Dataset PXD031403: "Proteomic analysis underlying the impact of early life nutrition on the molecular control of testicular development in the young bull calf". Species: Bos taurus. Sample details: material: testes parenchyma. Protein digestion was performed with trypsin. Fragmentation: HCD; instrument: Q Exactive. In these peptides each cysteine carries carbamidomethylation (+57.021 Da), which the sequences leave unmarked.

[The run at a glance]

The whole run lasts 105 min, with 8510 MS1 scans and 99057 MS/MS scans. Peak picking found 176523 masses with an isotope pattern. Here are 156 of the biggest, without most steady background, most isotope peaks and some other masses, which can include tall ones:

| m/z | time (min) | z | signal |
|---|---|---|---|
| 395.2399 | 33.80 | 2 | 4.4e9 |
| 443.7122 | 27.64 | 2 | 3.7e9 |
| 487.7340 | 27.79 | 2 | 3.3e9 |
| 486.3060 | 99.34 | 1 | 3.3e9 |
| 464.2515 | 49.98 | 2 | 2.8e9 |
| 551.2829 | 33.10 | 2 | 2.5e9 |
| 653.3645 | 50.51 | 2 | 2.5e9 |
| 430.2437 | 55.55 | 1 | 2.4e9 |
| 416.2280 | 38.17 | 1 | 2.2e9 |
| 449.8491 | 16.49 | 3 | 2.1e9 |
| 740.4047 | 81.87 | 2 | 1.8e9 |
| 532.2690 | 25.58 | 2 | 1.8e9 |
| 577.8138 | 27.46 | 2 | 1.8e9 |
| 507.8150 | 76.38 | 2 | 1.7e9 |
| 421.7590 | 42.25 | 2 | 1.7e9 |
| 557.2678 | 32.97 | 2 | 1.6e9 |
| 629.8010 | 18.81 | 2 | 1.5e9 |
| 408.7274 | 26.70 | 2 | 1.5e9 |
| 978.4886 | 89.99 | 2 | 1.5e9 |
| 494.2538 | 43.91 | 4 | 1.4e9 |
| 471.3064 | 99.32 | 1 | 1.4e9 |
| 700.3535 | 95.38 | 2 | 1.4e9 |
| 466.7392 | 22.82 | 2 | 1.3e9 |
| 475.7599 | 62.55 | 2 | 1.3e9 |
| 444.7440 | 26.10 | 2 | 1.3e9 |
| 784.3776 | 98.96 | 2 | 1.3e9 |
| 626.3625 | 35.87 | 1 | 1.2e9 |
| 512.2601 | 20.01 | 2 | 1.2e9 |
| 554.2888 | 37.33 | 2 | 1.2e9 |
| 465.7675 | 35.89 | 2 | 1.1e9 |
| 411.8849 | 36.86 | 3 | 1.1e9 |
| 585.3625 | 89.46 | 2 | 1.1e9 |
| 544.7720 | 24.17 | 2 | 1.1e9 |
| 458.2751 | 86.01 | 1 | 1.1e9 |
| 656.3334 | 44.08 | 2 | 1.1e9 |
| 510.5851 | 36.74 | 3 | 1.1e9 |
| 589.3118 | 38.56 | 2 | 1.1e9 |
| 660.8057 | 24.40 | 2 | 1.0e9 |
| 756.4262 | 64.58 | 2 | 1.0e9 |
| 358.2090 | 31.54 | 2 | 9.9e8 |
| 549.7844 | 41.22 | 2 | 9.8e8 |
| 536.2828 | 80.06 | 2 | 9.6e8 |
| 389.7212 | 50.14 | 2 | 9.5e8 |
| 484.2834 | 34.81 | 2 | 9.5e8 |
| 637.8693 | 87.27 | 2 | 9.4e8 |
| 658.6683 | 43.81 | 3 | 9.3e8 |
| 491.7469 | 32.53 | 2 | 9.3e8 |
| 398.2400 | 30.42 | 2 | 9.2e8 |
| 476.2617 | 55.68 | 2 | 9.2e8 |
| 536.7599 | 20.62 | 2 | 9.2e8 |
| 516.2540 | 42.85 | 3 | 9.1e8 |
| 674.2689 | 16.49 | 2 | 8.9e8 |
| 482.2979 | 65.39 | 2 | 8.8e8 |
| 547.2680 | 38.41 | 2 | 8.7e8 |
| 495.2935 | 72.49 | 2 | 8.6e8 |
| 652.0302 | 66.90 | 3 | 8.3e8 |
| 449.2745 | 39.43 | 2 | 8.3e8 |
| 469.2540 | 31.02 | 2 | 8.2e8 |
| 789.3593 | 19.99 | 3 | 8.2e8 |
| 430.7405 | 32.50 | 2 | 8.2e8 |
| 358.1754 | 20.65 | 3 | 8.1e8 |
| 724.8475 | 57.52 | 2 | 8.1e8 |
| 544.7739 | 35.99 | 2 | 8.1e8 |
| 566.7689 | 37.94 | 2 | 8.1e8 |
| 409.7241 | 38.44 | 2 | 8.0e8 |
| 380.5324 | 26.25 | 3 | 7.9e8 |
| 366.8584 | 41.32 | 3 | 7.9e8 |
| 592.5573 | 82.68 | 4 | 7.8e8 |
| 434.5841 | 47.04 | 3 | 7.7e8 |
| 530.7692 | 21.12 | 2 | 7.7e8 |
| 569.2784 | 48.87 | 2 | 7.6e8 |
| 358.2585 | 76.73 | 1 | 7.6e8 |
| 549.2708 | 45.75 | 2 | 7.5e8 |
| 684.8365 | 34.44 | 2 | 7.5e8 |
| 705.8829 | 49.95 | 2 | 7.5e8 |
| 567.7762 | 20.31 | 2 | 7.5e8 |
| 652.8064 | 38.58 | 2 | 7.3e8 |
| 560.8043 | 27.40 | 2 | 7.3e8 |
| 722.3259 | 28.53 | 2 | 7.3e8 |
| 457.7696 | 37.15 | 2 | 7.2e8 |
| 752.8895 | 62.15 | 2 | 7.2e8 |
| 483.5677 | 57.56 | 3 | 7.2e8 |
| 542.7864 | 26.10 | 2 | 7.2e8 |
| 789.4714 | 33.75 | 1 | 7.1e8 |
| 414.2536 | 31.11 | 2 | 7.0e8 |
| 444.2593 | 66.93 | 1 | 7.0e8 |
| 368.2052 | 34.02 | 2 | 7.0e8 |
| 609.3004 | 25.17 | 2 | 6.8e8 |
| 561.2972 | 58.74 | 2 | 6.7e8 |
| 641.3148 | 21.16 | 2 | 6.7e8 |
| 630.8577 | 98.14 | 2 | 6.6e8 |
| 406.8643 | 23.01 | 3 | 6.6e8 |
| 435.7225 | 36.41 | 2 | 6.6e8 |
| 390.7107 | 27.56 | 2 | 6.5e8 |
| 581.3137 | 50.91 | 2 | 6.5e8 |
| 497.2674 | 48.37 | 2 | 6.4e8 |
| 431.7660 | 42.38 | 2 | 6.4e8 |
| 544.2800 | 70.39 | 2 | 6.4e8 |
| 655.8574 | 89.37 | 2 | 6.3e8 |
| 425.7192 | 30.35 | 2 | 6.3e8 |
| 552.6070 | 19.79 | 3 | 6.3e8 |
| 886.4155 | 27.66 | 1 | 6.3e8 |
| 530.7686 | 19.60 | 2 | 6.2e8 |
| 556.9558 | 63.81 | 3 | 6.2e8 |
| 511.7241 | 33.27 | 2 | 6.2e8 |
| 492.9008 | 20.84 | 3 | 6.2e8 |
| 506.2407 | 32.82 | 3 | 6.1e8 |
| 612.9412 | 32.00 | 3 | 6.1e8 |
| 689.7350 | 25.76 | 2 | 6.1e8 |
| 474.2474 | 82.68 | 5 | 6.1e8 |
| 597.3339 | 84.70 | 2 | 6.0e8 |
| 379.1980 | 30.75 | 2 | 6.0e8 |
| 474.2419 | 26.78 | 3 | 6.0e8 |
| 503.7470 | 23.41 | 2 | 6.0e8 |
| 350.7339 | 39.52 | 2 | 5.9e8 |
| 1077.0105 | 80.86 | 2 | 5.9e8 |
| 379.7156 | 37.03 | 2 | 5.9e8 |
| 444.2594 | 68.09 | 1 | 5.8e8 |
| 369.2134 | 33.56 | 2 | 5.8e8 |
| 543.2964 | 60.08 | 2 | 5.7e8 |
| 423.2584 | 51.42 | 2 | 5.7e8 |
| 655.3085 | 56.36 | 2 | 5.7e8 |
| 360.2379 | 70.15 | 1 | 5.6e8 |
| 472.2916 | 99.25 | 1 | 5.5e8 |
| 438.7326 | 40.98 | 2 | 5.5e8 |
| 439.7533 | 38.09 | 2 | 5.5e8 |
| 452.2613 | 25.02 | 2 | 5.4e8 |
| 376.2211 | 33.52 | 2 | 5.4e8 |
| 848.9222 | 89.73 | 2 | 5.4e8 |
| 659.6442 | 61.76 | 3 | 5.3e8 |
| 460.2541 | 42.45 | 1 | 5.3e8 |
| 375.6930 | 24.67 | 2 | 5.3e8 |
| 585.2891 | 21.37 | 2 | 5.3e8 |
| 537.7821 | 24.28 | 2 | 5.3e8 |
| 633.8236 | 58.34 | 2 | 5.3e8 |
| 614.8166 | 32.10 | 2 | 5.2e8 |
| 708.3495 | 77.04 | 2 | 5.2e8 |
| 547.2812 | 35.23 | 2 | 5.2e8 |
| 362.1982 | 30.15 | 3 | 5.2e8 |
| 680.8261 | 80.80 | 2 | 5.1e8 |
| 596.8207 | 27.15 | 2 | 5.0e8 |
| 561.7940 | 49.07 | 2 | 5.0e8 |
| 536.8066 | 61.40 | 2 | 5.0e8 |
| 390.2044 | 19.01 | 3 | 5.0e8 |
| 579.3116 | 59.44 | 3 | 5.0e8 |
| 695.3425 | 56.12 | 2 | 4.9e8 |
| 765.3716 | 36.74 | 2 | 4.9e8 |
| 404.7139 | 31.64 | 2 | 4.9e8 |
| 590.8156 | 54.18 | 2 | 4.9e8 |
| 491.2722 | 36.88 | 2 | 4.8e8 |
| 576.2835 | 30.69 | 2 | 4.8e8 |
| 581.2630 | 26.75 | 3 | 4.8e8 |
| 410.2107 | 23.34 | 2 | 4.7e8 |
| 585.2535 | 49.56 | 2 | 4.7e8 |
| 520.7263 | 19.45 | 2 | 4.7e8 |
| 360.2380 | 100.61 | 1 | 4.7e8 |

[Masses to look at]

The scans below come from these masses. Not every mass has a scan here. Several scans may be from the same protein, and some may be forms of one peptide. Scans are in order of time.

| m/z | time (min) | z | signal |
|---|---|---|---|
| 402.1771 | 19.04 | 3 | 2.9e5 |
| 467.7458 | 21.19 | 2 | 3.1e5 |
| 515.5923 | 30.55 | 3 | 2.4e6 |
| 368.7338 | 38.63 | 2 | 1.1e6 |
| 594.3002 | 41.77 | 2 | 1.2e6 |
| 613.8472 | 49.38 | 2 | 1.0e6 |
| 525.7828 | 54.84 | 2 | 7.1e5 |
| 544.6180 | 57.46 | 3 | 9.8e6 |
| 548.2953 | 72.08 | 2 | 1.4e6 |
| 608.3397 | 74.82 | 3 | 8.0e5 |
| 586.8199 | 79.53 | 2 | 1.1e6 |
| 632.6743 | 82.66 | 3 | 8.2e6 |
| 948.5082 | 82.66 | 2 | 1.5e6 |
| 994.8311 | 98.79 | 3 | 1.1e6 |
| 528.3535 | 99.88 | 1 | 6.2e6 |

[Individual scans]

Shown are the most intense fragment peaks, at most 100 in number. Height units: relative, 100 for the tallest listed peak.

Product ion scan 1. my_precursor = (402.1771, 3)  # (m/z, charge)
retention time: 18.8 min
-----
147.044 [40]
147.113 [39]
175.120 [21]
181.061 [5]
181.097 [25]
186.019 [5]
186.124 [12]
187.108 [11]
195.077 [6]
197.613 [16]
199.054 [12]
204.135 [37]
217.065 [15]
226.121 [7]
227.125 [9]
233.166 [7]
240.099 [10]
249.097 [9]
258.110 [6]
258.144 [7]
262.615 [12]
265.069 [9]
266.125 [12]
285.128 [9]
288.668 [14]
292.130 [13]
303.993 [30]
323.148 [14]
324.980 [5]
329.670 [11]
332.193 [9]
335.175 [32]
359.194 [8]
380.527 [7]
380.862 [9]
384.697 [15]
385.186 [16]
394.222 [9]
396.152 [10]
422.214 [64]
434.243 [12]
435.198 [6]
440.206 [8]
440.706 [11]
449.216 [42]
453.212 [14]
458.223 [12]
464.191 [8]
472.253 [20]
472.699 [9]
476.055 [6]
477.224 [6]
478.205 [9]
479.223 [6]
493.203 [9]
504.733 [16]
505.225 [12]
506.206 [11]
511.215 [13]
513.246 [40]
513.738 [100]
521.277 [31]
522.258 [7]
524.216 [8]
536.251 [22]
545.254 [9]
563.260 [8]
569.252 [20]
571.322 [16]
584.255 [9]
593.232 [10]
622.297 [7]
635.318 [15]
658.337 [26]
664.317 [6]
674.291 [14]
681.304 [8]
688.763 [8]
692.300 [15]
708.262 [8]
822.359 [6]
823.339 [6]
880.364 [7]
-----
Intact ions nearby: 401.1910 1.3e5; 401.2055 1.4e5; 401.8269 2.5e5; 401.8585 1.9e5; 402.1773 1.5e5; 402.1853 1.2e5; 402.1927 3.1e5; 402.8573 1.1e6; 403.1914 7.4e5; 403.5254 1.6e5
Peptide matches:
- DHRDPMYDR	good, 90%
Protein: Nuclear receptor coactivator 5 (NCOA5, A0A3Q1M1S1)
Assignments: 175.120 is y1 | 262.615 is b4++ | 435.198 is y3-H2O | 453.212 is y3 | 506.206 is b4-H2O | 524.216 is b4 | 536.251 is y8-H2O++ | 545.254 is y8++ | 584.255 is y4 | 681.304 is y5

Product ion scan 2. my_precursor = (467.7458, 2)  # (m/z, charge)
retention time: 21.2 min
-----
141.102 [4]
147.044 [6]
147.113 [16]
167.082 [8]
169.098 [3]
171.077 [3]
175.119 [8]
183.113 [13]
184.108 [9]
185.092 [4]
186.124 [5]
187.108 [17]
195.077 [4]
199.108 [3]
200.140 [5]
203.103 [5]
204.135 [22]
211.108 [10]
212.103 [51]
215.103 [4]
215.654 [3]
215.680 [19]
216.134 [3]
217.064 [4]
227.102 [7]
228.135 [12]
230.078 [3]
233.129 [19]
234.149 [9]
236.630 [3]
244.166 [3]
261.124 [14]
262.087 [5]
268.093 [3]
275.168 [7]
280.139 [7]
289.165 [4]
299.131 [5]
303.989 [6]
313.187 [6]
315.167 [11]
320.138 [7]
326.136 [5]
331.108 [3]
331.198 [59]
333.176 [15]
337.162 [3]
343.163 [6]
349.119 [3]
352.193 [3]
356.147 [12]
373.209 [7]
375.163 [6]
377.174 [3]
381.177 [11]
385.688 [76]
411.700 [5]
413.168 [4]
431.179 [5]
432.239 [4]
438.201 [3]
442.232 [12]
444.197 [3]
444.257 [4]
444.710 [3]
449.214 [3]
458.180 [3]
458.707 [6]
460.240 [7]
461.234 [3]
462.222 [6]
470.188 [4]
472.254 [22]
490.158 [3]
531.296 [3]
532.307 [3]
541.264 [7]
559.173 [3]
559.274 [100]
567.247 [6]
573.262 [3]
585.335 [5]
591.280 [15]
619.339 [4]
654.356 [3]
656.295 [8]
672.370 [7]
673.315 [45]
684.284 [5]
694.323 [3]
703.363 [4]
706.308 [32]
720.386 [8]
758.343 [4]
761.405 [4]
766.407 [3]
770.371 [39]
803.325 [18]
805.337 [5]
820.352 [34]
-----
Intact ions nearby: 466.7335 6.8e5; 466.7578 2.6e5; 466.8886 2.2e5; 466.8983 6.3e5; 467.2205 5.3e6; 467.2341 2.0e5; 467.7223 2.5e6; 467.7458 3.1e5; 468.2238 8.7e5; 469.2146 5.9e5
Peptide matches:
- DVTSAVQSK	good, 90%
Protein: Nuclear receptor coactivator 6 (NCOA6, A0ABI0P1I6)
Assignments: 147.113 is y1 | 187.108 is a2 | 215.103 is b2 | 216.134 is y2-H2O | 234.149 is y2 | 532.307 is y5 | 619.339 is y6 | 703.363 is y7-NH3 | 720.386 is y7 | 770.371 is b8-H2O
Likely co-fragmented peptide: YPNPEEGK/2 at m/z 467.22, with 204.135 is y2 | 261.124 is b2 | 333.176 is y3 | 375.163 is b3 | 462.222 is y4 | 559.274 is y5 | 673.315 is y6

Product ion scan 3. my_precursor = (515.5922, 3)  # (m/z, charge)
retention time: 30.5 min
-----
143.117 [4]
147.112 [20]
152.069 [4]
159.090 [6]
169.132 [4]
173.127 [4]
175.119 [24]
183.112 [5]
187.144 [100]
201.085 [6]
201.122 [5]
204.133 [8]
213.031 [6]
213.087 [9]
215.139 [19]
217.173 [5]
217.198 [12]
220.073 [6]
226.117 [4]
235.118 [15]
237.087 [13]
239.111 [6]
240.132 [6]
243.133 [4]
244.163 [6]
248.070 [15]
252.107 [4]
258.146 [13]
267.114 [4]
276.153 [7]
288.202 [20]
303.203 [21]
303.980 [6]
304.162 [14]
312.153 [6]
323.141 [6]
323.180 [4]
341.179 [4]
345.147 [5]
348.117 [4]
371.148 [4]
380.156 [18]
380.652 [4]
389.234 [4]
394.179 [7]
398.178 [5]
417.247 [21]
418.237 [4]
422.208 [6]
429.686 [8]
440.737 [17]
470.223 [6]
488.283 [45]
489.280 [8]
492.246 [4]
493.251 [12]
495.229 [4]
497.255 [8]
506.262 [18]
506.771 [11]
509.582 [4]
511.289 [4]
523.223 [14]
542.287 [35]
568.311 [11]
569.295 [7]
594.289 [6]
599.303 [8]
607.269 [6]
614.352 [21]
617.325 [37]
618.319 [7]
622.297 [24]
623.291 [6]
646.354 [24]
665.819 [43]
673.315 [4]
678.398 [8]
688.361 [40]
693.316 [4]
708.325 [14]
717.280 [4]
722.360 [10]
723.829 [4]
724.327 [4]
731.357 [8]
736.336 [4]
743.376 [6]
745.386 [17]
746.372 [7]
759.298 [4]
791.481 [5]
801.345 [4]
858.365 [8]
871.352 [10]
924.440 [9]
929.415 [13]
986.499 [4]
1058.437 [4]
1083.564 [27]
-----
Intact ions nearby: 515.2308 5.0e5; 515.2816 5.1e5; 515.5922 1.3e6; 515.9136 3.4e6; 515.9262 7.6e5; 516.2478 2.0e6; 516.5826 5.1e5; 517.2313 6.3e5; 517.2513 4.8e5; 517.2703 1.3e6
Peptide matches:
- TLSCPDKEPQIEK	firm, 99%
Protein: Protein O-glucosyltransferase 3 (POGLUT3, A0ABI0NR43)
Assignments: 147.112 is y1 | 187.144 is a2 | 215.139 is b2 | 258.146 is y2-H2O | 276.153 is y2 | 341.179 is int(PDK) | 389.234 is y3 | 470.223 is int(PDKE) | 509.582 is precursor-H2O+++ | 542.287 is y9++ | 614.352 is y5 | 622.297 is y10++ | 665.819 is y11++ | 722.360 is y12++ | 986.499 is y8 | 1083.564 is y9

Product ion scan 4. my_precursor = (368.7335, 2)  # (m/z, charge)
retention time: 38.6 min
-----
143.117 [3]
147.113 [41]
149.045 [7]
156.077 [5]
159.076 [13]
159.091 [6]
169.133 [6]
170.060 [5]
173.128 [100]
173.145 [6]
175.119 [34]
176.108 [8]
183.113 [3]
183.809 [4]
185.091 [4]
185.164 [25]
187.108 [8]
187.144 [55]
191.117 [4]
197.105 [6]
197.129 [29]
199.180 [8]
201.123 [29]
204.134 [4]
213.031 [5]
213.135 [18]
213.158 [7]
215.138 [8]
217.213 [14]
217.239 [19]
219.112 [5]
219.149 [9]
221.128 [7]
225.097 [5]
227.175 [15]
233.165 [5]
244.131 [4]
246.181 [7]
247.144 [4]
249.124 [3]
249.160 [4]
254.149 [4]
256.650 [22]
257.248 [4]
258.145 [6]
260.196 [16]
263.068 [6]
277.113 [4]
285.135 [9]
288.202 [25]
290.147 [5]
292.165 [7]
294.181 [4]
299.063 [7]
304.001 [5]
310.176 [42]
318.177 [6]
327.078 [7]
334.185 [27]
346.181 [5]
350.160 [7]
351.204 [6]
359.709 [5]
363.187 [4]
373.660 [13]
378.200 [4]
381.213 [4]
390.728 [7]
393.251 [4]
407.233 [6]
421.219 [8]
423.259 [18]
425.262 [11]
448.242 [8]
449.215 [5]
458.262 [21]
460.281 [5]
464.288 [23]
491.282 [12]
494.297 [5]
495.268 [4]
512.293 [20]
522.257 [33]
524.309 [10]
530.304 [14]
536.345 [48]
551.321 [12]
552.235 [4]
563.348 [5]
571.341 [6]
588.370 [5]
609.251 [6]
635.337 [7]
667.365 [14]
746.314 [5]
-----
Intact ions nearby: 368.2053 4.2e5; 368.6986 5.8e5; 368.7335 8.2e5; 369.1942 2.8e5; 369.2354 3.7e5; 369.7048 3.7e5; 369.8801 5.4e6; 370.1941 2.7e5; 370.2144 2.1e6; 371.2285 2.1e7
Peptide matches: no peptide assigned

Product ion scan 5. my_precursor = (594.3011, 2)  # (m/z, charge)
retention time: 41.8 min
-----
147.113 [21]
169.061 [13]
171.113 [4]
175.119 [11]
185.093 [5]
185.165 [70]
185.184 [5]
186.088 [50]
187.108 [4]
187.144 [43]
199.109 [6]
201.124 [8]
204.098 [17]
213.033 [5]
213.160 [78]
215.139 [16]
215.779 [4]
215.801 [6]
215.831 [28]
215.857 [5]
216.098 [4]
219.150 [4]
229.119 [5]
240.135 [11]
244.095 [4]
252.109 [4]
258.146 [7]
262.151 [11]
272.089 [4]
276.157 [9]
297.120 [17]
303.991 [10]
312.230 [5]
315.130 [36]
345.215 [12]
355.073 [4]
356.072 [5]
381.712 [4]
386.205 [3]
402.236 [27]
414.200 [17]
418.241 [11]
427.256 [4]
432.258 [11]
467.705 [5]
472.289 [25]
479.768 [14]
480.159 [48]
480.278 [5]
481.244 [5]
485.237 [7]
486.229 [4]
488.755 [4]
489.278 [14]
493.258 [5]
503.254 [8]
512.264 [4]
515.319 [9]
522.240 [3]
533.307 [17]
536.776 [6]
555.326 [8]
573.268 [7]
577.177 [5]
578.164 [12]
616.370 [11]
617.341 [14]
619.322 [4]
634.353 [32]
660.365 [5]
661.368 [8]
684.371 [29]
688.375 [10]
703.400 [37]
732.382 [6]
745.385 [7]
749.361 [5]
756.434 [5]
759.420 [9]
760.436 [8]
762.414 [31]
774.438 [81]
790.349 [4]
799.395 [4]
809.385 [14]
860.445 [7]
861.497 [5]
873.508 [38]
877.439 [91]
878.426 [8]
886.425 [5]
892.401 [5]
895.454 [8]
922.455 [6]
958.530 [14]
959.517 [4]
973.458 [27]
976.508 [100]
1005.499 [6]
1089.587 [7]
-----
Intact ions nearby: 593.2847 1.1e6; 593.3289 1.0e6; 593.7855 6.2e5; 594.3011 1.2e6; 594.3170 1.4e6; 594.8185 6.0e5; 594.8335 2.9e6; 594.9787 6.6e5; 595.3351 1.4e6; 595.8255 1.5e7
Peptide matches:
- TLSSDPDPLSR	good, 90%
Protein: Pro-interleukin-16 (IL16, Q0V8R5)
Assignments: 175.119 is y1 | 187.144 is a2 | 215.139 is b2 | 262.151 is y2 | 472.289 is y4 | 684.371 is y6 | 799.395 is y7 | 886.425 is y8 | 973.458 is y9
Likely co-fragmented peptide: AALAHSEEITAAQAAATR/3 at m/z 594.64, with 418.241 is y4 | 489.278 is y5 | 617.341 is y6 | 688.375 is y7 | 809.385 is b8

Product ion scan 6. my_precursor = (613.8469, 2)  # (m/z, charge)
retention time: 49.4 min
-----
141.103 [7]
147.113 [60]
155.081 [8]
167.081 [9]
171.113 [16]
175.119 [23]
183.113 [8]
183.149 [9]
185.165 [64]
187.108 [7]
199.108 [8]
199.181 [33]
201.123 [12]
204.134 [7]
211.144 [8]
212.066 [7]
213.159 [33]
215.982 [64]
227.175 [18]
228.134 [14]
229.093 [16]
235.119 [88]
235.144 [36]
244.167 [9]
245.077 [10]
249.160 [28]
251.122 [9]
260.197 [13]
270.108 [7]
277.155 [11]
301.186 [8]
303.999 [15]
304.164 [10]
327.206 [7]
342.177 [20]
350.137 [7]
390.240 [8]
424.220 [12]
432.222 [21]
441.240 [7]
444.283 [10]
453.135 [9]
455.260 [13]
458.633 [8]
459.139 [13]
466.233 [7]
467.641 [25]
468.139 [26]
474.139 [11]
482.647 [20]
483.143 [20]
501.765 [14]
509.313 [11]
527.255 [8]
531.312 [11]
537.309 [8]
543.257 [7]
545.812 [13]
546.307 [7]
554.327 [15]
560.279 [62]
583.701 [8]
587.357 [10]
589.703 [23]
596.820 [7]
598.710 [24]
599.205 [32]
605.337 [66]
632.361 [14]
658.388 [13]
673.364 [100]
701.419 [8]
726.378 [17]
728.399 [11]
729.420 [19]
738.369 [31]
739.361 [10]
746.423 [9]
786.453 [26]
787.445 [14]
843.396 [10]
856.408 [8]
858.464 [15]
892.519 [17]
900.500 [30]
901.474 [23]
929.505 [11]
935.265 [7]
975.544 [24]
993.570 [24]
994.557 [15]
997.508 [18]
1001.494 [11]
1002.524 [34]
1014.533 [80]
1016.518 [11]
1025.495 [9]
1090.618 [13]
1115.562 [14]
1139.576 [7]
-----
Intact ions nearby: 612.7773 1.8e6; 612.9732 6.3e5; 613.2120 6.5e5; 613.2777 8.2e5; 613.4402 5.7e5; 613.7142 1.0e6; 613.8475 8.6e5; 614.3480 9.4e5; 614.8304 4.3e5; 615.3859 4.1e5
Peptide matches:
- VLNNLIQQER	firm, 99%
Protein: Golgi brefeldin A resistant guanine nucleotide exchange factor 1 (GBF1, A0ABI0NXB0)
Assignments: 175.119 is y1 | 185.165 is a2 | 213.159 is b2 | 304.164 is y2 | 327.206 is b3 | 342.177 is int(LNN) | 424.220 is b4-NH3 | 432.222 is y3 | 441.240 is b4 | 455.260 is int(LNNL) | 537.309 is b5-NH3 | 543.257 is y4-NH3 | 554.327 is b5 | 560.279 is y4 | 605.337 is precursor-NH3++ | 673.364 is y5 | 786.453 is y6 | 900.500 is y7 | 997.508 is y8-NH3 | 1014.533 is y8

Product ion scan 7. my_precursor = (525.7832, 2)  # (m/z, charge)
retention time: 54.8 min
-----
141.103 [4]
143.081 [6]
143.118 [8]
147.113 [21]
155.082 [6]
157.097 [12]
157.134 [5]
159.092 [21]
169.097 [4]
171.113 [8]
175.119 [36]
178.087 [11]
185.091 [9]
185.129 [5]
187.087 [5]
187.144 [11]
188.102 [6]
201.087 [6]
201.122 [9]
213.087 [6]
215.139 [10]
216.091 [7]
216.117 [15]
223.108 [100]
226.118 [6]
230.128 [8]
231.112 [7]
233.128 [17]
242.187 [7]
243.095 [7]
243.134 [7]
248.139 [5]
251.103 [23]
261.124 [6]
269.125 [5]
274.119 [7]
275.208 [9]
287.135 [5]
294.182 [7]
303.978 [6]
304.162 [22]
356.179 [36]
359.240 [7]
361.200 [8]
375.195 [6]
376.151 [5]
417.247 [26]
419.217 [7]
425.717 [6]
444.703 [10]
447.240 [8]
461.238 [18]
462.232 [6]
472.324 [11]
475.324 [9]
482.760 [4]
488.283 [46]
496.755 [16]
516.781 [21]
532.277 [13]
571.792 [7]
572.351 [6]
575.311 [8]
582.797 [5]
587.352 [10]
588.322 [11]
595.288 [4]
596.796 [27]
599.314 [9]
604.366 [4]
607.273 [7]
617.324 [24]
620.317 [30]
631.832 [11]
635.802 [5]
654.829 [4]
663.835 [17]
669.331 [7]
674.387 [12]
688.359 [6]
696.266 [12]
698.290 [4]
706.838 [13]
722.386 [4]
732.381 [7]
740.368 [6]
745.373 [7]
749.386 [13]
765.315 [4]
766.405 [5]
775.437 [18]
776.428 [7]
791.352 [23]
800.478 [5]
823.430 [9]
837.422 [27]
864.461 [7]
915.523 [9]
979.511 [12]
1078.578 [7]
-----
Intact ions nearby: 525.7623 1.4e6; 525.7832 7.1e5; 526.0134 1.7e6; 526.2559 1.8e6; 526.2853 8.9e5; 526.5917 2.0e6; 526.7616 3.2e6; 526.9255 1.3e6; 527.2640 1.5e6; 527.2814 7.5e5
Peptide matches:
- QFTSDIALR	good, 90%
Protein: ZYG11B protein (ZYG11B, A7MB67)
Assignments: 175.119 is y1 | 248.139 is a2 | 294.182 is y5++ | 359.240 is y3 | 472.324 is y4 | 516.781 is precursor-H2O++ | 587.352 is y5 | 674.387 is y6 | 775.437 is y7

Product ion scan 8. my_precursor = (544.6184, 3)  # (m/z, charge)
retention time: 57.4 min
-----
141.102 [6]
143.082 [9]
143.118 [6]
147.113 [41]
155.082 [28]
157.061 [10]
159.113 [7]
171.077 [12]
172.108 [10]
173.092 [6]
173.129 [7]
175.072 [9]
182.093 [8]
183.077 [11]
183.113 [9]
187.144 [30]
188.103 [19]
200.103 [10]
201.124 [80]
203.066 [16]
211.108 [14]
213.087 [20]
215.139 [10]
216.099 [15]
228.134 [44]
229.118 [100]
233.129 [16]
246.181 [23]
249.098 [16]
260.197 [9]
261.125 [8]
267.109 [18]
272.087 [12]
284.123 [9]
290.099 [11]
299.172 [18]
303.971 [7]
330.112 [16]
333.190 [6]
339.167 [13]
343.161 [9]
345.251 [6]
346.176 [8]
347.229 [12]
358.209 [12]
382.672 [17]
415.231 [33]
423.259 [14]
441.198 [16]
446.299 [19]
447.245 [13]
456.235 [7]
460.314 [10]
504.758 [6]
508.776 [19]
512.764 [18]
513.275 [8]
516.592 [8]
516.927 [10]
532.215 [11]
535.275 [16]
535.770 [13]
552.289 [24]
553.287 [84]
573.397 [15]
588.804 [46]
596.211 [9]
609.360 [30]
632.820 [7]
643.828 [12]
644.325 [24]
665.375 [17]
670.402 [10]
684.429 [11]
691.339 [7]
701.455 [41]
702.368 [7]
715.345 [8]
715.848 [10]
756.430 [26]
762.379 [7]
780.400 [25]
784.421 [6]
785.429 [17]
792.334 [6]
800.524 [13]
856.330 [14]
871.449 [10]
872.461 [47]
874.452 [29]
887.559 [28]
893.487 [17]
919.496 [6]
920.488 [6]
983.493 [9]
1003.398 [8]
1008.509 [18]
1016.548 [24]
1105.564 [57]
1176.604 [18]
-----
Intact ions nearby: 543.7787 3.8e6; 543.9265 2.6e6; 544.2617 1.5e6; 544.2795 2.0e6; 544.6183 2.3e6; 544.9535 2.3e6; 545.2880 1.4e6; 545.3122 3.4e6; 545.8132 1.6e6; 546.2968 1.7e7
Peptide matches:
- VEVQAPDLDIHGPGGK	fair, 75%
- something unlisted	speculative, 25%
Assignments: 147.113 is y1 | 201.124 is a2 | 211.108 is b2-H2O | 229.118 is b2 | 284.123 is int(APD) | 299.172 is int(VQA) | 333.190 is y7++ | 358.209 is y4 | 415.231 is y5 | 441.198 is int(PDLD) | 447.245 is y9++ | 504.758 is y10++ | 552.289 is y6 | 553.287 is y11++ | 588.804 is y12++ | 643.828 is y13-H2O++ | 644.325 is y13-NH3++ | 665.375 is y7 | 691.339 is int(PDLDIH) | 702.368 is y14++ | 780.400 is y8 | 893.487 is y9 | 1008.509 is y10 | 1105.564 is y11 | 1176.604 is y12

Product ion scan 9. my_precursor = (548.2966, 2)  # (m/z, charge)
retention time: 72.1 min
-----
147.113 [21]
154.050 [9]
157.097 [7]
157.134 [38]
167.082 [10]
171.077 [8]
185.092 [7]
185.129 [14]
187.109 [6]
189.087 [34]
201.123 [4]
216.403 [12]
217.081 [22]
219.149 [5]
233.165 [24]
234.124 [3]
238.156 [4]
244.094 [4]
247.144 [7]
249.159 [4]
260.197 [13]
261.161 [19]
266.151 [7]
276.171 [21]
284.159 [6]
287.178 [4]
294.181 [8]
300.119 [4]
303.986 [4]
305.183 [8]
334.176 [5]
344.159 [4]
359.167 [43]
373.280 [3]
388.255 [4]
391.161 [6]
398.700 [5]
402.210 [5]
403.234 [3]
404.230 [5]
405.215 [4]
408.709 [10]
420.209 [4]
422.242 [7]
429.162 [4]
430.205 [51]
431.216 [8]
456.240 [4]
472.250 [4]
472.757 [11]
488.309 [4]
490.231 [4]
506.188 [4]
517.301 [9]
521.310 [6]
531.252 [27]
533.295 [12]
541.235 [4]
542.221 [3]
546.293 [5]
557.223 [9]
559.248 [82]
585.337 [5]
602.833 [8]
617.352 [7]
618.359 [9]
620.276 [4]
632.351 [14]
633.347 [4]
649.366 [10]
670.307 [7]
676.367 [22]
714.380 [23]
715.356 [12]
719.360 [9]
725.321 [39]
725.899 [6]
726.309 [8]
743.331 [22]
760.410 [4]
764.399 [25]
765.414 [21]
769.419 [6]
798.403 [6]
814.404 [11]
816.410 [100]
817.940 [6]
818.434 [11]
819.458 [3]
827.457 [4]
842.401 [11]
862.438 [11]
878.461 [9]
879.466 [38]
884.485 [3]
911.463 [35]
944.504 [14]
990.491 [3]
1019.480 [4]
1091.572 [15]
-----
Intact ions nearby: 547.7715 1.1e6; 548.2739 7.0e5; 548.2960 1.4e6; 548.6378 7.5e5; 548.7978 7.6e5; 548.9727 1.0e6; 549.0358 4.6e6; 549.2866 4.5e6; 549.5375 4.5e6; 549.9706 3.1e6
Peptide matches:
- ALFDQVQFK	firm, 99%
Protein: Spectrin repeat containing nuclear envelope protein 1 (SYNE1, F1MXF3)
Assignments: 147.113 is y1 | 157.134 is a2 | 185.129 is b2 | 261.161 is y4++ | 276.171 is y2-H2O | 294.181 is y2 | 404.230 is y3-H2O | 405.215 is y3-NH3 | 422.242 is y3 | 456.240 is y7++ | 521.310 is y4 | 632.351 is y5-NH3 | 649.366 is y5 | 764.399 is y6 | 911.463 is y7
Likely co-fragmented peptide: SENFEDLLK/2 at m/z 547.77, with 217.081 is b2 | 260.197 is y2 | 373.280 is y3 | 488.309 is y4 | 617.352 is y5 | 878.461 is y7

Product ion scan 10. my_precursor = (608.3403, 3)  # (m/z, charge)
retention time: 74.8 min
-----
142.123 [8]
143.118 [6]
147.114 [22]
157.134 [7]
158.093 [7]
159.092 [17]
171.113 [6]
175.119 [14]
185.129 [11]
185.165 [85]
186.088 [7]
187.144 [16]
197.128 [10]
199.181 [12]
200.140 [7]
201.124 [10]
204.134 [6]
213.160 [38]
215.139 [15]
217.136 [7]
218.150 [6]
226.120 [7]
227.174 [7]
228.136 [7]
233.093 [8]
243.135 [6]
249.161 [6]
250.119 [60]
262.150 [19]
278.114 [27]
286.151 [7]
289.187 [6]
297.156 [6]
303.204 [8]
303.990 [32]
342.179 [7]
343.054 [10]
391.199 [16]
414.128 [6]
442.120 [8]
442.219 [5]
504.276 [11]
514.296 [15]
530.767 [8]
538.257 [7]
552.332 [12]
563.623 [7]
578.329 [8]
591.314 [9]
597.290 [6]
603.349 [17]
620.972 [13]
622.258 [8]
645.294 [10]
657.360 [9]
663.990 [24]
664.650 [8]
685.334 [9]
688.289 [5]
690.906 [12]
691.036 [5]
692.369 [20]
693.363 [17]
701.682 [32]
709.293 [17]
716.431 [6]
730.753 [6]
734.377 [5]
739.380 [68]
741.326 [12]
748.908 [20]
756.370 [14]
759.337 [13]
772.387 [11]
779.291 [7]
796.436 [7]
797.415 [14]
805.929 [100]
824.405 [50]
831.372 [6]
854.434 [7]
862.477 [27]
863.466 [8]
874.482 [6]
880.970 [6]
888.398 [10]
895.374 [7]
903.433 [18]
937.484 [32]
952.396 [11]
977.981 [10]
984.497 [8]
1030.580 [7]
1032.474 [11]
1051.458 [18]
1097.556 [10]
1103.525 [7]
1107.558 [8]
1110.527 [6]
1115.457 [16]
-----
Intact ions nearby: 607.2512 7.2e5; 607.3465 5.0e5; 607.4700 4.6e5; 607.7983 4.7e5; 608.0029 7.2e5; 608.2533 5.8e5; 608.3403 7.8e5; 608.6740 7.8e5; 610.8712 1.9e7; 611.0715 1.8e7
Peptide matches:
- VLNLNEELRDIPQAAK	firm, 99%
Protein: Disheveled-associated activator of morphogenesis 1 (DAAM1, A0A3Q1MPI7)
Assignments: 147.114 is y1 | 185.165 is a2 | 200.140 is y2-H2O | 201.124 is y2-NH3 | 213.160 is b2 | 218.150 is y2 | 289.187 is y3 | 297.156 is int(PQA) | 342.179 is int(NLN) | 514.296 is y5 | 692.369 is y12++ | 748.908 is y13++ | 797.415 is y14-NH3++ | 805.929 is y14++ | 862.477 is y15++
Likely co-fragmented peptide: NYIMDFQVGK/2 at m/z 607.80, with 204.134 is y2 | 278.114 is b2 | 303.204 is y3 | 391.199 is b3 | 578.329 is y5 | 937.484 is y8

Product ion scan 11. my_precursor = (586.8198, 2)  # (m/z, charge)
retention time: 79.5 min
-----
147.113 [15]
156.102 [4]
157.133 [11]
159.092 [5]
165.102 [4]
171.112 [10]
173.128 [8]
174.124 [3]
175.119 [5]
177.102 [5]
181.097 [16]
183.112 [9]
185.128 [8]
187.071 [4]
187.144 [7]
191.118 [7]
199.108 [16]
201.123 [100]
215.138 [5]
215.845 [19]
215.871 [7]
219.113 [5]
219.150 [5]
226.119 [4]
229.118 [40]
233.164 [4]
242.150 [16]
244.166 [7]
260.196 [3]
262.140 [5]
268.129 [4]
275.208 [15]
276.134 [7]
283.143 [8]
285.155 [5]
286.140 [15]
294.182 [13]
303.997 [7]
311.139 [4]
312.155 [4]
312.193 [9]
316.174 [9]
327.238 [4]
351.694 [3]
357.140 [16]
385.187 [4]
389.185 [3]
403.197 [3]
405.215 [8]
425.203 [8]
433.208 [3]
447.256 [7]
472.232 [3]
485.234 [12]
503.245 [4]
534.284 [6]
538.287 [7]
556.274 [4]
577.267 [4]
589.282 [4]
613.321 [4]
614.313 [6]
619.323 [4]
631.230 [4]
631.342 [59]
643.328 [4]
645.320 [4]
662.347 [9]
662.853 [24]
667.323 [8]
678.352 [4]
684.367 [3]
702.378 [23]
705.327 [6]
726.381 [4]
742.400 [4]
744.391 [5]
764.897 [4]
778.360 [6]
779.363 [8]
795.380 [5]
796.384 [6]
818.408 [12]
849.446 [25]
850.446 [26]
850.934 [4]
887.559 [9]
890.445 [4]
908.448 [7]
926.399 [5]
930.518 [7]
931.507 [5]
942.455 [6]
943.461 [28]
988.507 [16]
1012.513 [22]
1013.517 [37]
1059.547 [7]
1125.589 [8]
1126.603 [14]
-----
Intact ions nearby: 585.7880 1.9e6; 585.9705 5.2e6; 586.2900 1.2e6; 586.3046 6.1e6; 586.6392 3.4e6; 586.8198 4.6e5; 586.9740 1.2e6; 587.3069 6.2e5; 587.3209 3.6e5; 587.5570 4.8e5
Peptide matches:
- LAGLLQDWEK	good, 90%
Protein: Spectrin repeat containing nuclear envelope protein 1 (SYNE1, F1MXF3)
Assignments: 147.113 is y1 | 157.133 is a2 | 159.092 is immonium W | 185.128 is b2 | 242.150 is b3 | 577.267 is y4 | 705.327 is y5 | 818.408 is y6 | 931.507 is y7 | 988.507 is y8 | 1059.547 is y9

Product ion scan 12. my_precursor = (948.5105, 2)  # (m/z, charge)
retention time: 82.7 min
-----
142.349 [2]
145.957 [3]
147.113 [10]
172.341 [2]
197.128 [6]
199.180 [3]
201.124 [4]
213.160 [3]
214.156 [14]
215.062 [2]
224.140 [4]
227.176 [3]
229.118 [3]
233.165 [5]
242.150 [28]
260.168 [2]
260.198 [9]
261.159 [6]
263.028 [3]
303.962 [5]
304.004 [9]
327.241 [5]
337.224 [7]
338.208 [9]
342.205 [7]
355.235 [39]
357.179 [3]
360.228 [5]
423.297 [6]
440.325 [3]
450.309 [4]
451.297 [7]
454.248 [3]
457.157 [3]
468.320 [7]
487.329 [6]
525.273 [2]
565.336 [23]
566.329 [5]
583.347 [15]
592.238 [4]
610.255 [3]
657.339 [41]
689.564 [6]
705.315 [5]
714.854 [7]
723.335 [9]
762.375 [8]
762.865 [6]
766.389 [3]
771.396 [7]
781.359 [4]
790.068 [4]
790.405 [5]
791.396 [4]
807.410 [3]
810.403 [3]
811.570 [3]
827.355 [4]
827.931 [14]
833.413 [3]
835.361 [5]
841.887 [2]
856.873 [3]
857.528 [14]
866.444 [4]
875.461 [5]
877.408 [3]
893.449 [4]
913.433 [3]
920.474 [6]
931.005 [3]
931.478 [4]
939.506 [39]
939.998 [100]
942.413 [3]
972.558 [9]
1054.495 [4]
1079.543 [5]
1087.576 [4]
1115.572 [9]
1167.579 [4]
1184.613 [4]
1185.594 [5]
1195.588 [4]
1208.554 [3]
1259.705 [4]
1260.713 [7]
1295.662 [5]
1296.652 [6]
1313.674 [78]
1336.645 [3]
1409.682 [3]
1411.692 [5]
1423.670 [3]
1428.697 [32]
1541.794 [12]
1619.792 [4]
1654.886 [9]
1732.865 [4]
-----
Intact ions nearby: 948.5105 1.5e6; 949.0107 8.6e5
Peptide matches:
- QLLIDPEDDVRDNILK	firm, 99%
Protein: Cadherin-2 (CDH2, P19534)
Assignments: 147.113 is y1 | 199.180 is int(LL-CO) | 201.124 is int(ID-CO) | 214.156 is a2 | 224.140 is b2-H2O | 227.176 is int(LL) | 229.118 is int(ID) | 242.150 is b2 | 260.198 is y2 | 327.241 is a3 | 337.224 is b3-H2O | 338.208 is b3-NH3 | 342.205 is int(LID) | 355.235 is b3 | 440.325 is a4 | 450.309 is b4-H2O | 451.297 is b4-NH3 | 457.157 is int(DPED) | 468.320 is b4 | 487.329 is y4 | 565.336 is b5-H2O | 583.347 is b5 | 657.339 is y11++ | 714.854 is y12++ | 762.375 is b13++ | 771.396 is y13++ | 810.403 is b14-NH3++ | 827.931 is y14++ | 857.528 is y7 | 866.444 is b15-H2O++ | 875.461 is b15++ | 939.506 is precursor-H2O++ | 939.998 is precursor-NH3++ | 972.558 is y8 | 1087.576 is y9 | 1295.662 is y11-H2O | 1296.652 is y11-NH3 | 1313.674 is y11 | 1409.682 is b12 | 1411.692 is y12-NH3 | 1428.697 is y12 | 1541.794 is y13 | 1619.792 is b14-NH3 | 1654.886 is y14 | 1732.865 is b15-NH3

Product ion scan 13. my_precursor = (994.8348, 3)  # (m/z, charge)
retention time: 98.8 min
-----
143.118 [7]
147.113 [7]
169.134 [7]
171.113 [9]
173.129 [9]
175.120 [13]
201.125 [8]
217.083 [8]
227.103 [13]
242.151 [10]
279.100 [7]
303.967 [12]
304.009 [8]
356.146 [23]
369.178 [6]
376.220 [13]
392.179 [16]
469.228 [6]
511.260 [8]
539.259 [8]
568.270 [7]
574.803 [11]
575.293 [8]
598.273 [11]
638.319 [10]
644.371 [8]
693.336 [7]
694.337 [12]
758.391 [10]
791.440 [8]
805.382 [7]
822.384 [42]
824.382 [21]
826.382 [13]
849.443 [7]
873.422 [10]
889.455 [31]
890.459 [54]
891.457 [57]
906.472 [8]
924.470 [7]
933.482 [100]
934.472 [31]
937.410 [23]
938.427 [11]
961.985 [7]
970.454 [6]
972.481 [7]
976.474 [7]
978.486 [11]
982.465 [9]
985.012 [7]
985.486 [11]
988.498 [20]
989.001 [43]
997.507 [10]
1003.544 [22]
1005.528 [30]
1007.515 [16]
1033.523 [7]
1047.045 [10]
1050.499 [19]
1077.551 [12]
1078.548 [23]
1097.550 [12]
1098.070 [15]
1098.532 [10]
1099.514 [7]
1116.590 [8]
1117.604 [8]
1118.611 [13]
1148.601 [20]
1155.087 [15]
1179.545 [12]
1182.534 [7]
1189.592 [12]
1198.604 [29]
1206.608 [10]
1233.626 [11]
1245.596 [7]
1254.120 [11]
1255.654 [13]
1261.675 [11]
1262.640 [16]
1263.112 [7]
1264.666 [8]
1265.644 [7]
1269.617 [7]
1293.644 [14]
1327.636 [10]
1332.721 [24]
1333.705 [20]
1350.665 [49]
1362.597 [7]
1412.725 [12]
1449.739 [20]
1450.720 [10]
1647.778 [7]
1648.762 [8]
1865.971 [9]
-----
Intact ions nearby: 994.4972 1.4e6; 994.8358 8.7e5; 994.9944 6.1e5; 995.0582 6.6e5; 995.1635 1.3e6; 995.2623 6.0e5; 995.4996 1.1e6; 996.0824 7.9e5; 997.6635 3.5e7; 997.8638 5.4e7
Peptide matches:
- GLASEQSDTVQPGDEIVHLAGTAMQGLTR selected as M+1	good, 90%
Protein: Pro-interleukin-16 (IL16, Q0V8R5)
Assignments: 143.118 is a2 | 171.113 is b2 | 175.120 is y1 | 242.151 is b3 | 568.270 is b6-H2O | 758.391 is y7-H2O | 924.470 is y18-H2O++ | 933.482 is y18++ | 934.472 is y9 | 970.454 is b10-H2O | 988.498 is precursor-H2O+++ | 989.001 is b19++ | 997.507 is y19++ | 1005.528 is y10 | 1047.045 is y20++ | 1097.550 is y21++ | 1118.611 is y11 | 1155.087 is y22++ | 1189.592 is y23-H2O++ | 1198.604 is y23++ | 1254.120 is y24-NH3++ | 1255.654 is y12 | 1262.640 is y24++ | 1865.971 is y18

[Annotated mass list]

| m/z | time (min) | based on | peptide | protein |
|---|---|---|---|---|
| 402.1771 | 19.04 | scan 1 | DHRDPMYDR | NCOA5 |
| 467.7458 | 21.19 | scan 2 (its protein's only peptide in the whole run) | DVTSAVQSK | NCOA6 (rests on one peptide) |
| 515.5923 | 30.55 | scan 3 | TLSCPDKEPQIEK | POGLUT3 |
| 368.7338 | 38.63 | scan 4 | no label | - |
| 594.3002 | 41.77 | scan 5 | TLSSDPDPLSR | IL16 |
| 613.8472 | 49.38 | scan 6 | VLNNLIQQER | GBF1 |
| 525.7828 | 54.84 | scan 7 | QFTSDIALR | ZYG11B |
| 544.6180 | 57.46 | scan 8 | VEVQAPDLDIHGPGGK (uncertain) | - |
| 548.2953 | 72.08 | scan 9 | ALFDQVQFK | SYNE1 |
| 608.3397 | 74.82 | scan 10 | VLNLNEELRDIPQAAK | DAAM1 |
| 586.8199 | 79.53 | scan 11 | LAGLLQDWEK | SYNE1 |
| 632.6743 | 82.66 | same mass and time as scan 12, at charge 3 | QLLIDPEDDVRDNILK | CDH2 |
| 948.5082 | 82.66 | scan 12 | QLLIDPEDDVRDNILK | CDH2 |
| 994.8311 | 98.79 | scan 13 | GLASEQSDTVQPGDEIVHLAGTAMQGLTR selected as M+1 | IL16 |
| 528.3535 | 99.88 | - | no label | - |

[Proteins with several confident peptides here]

- Scans 5 and 13: 2 peptides of Pro-interleukin-16 (IL16, Q0V8R5). These scans cover residues 230-240 and 564-592 of its 627 residues.
- Scans 9 and 11: 2 peptides of Spectrin repeat containing nuclear envelope protein 1 (SYNE1, F1MXF3). These scans cover residues 1824-1832 and 1890-1899 of its 2931 residues.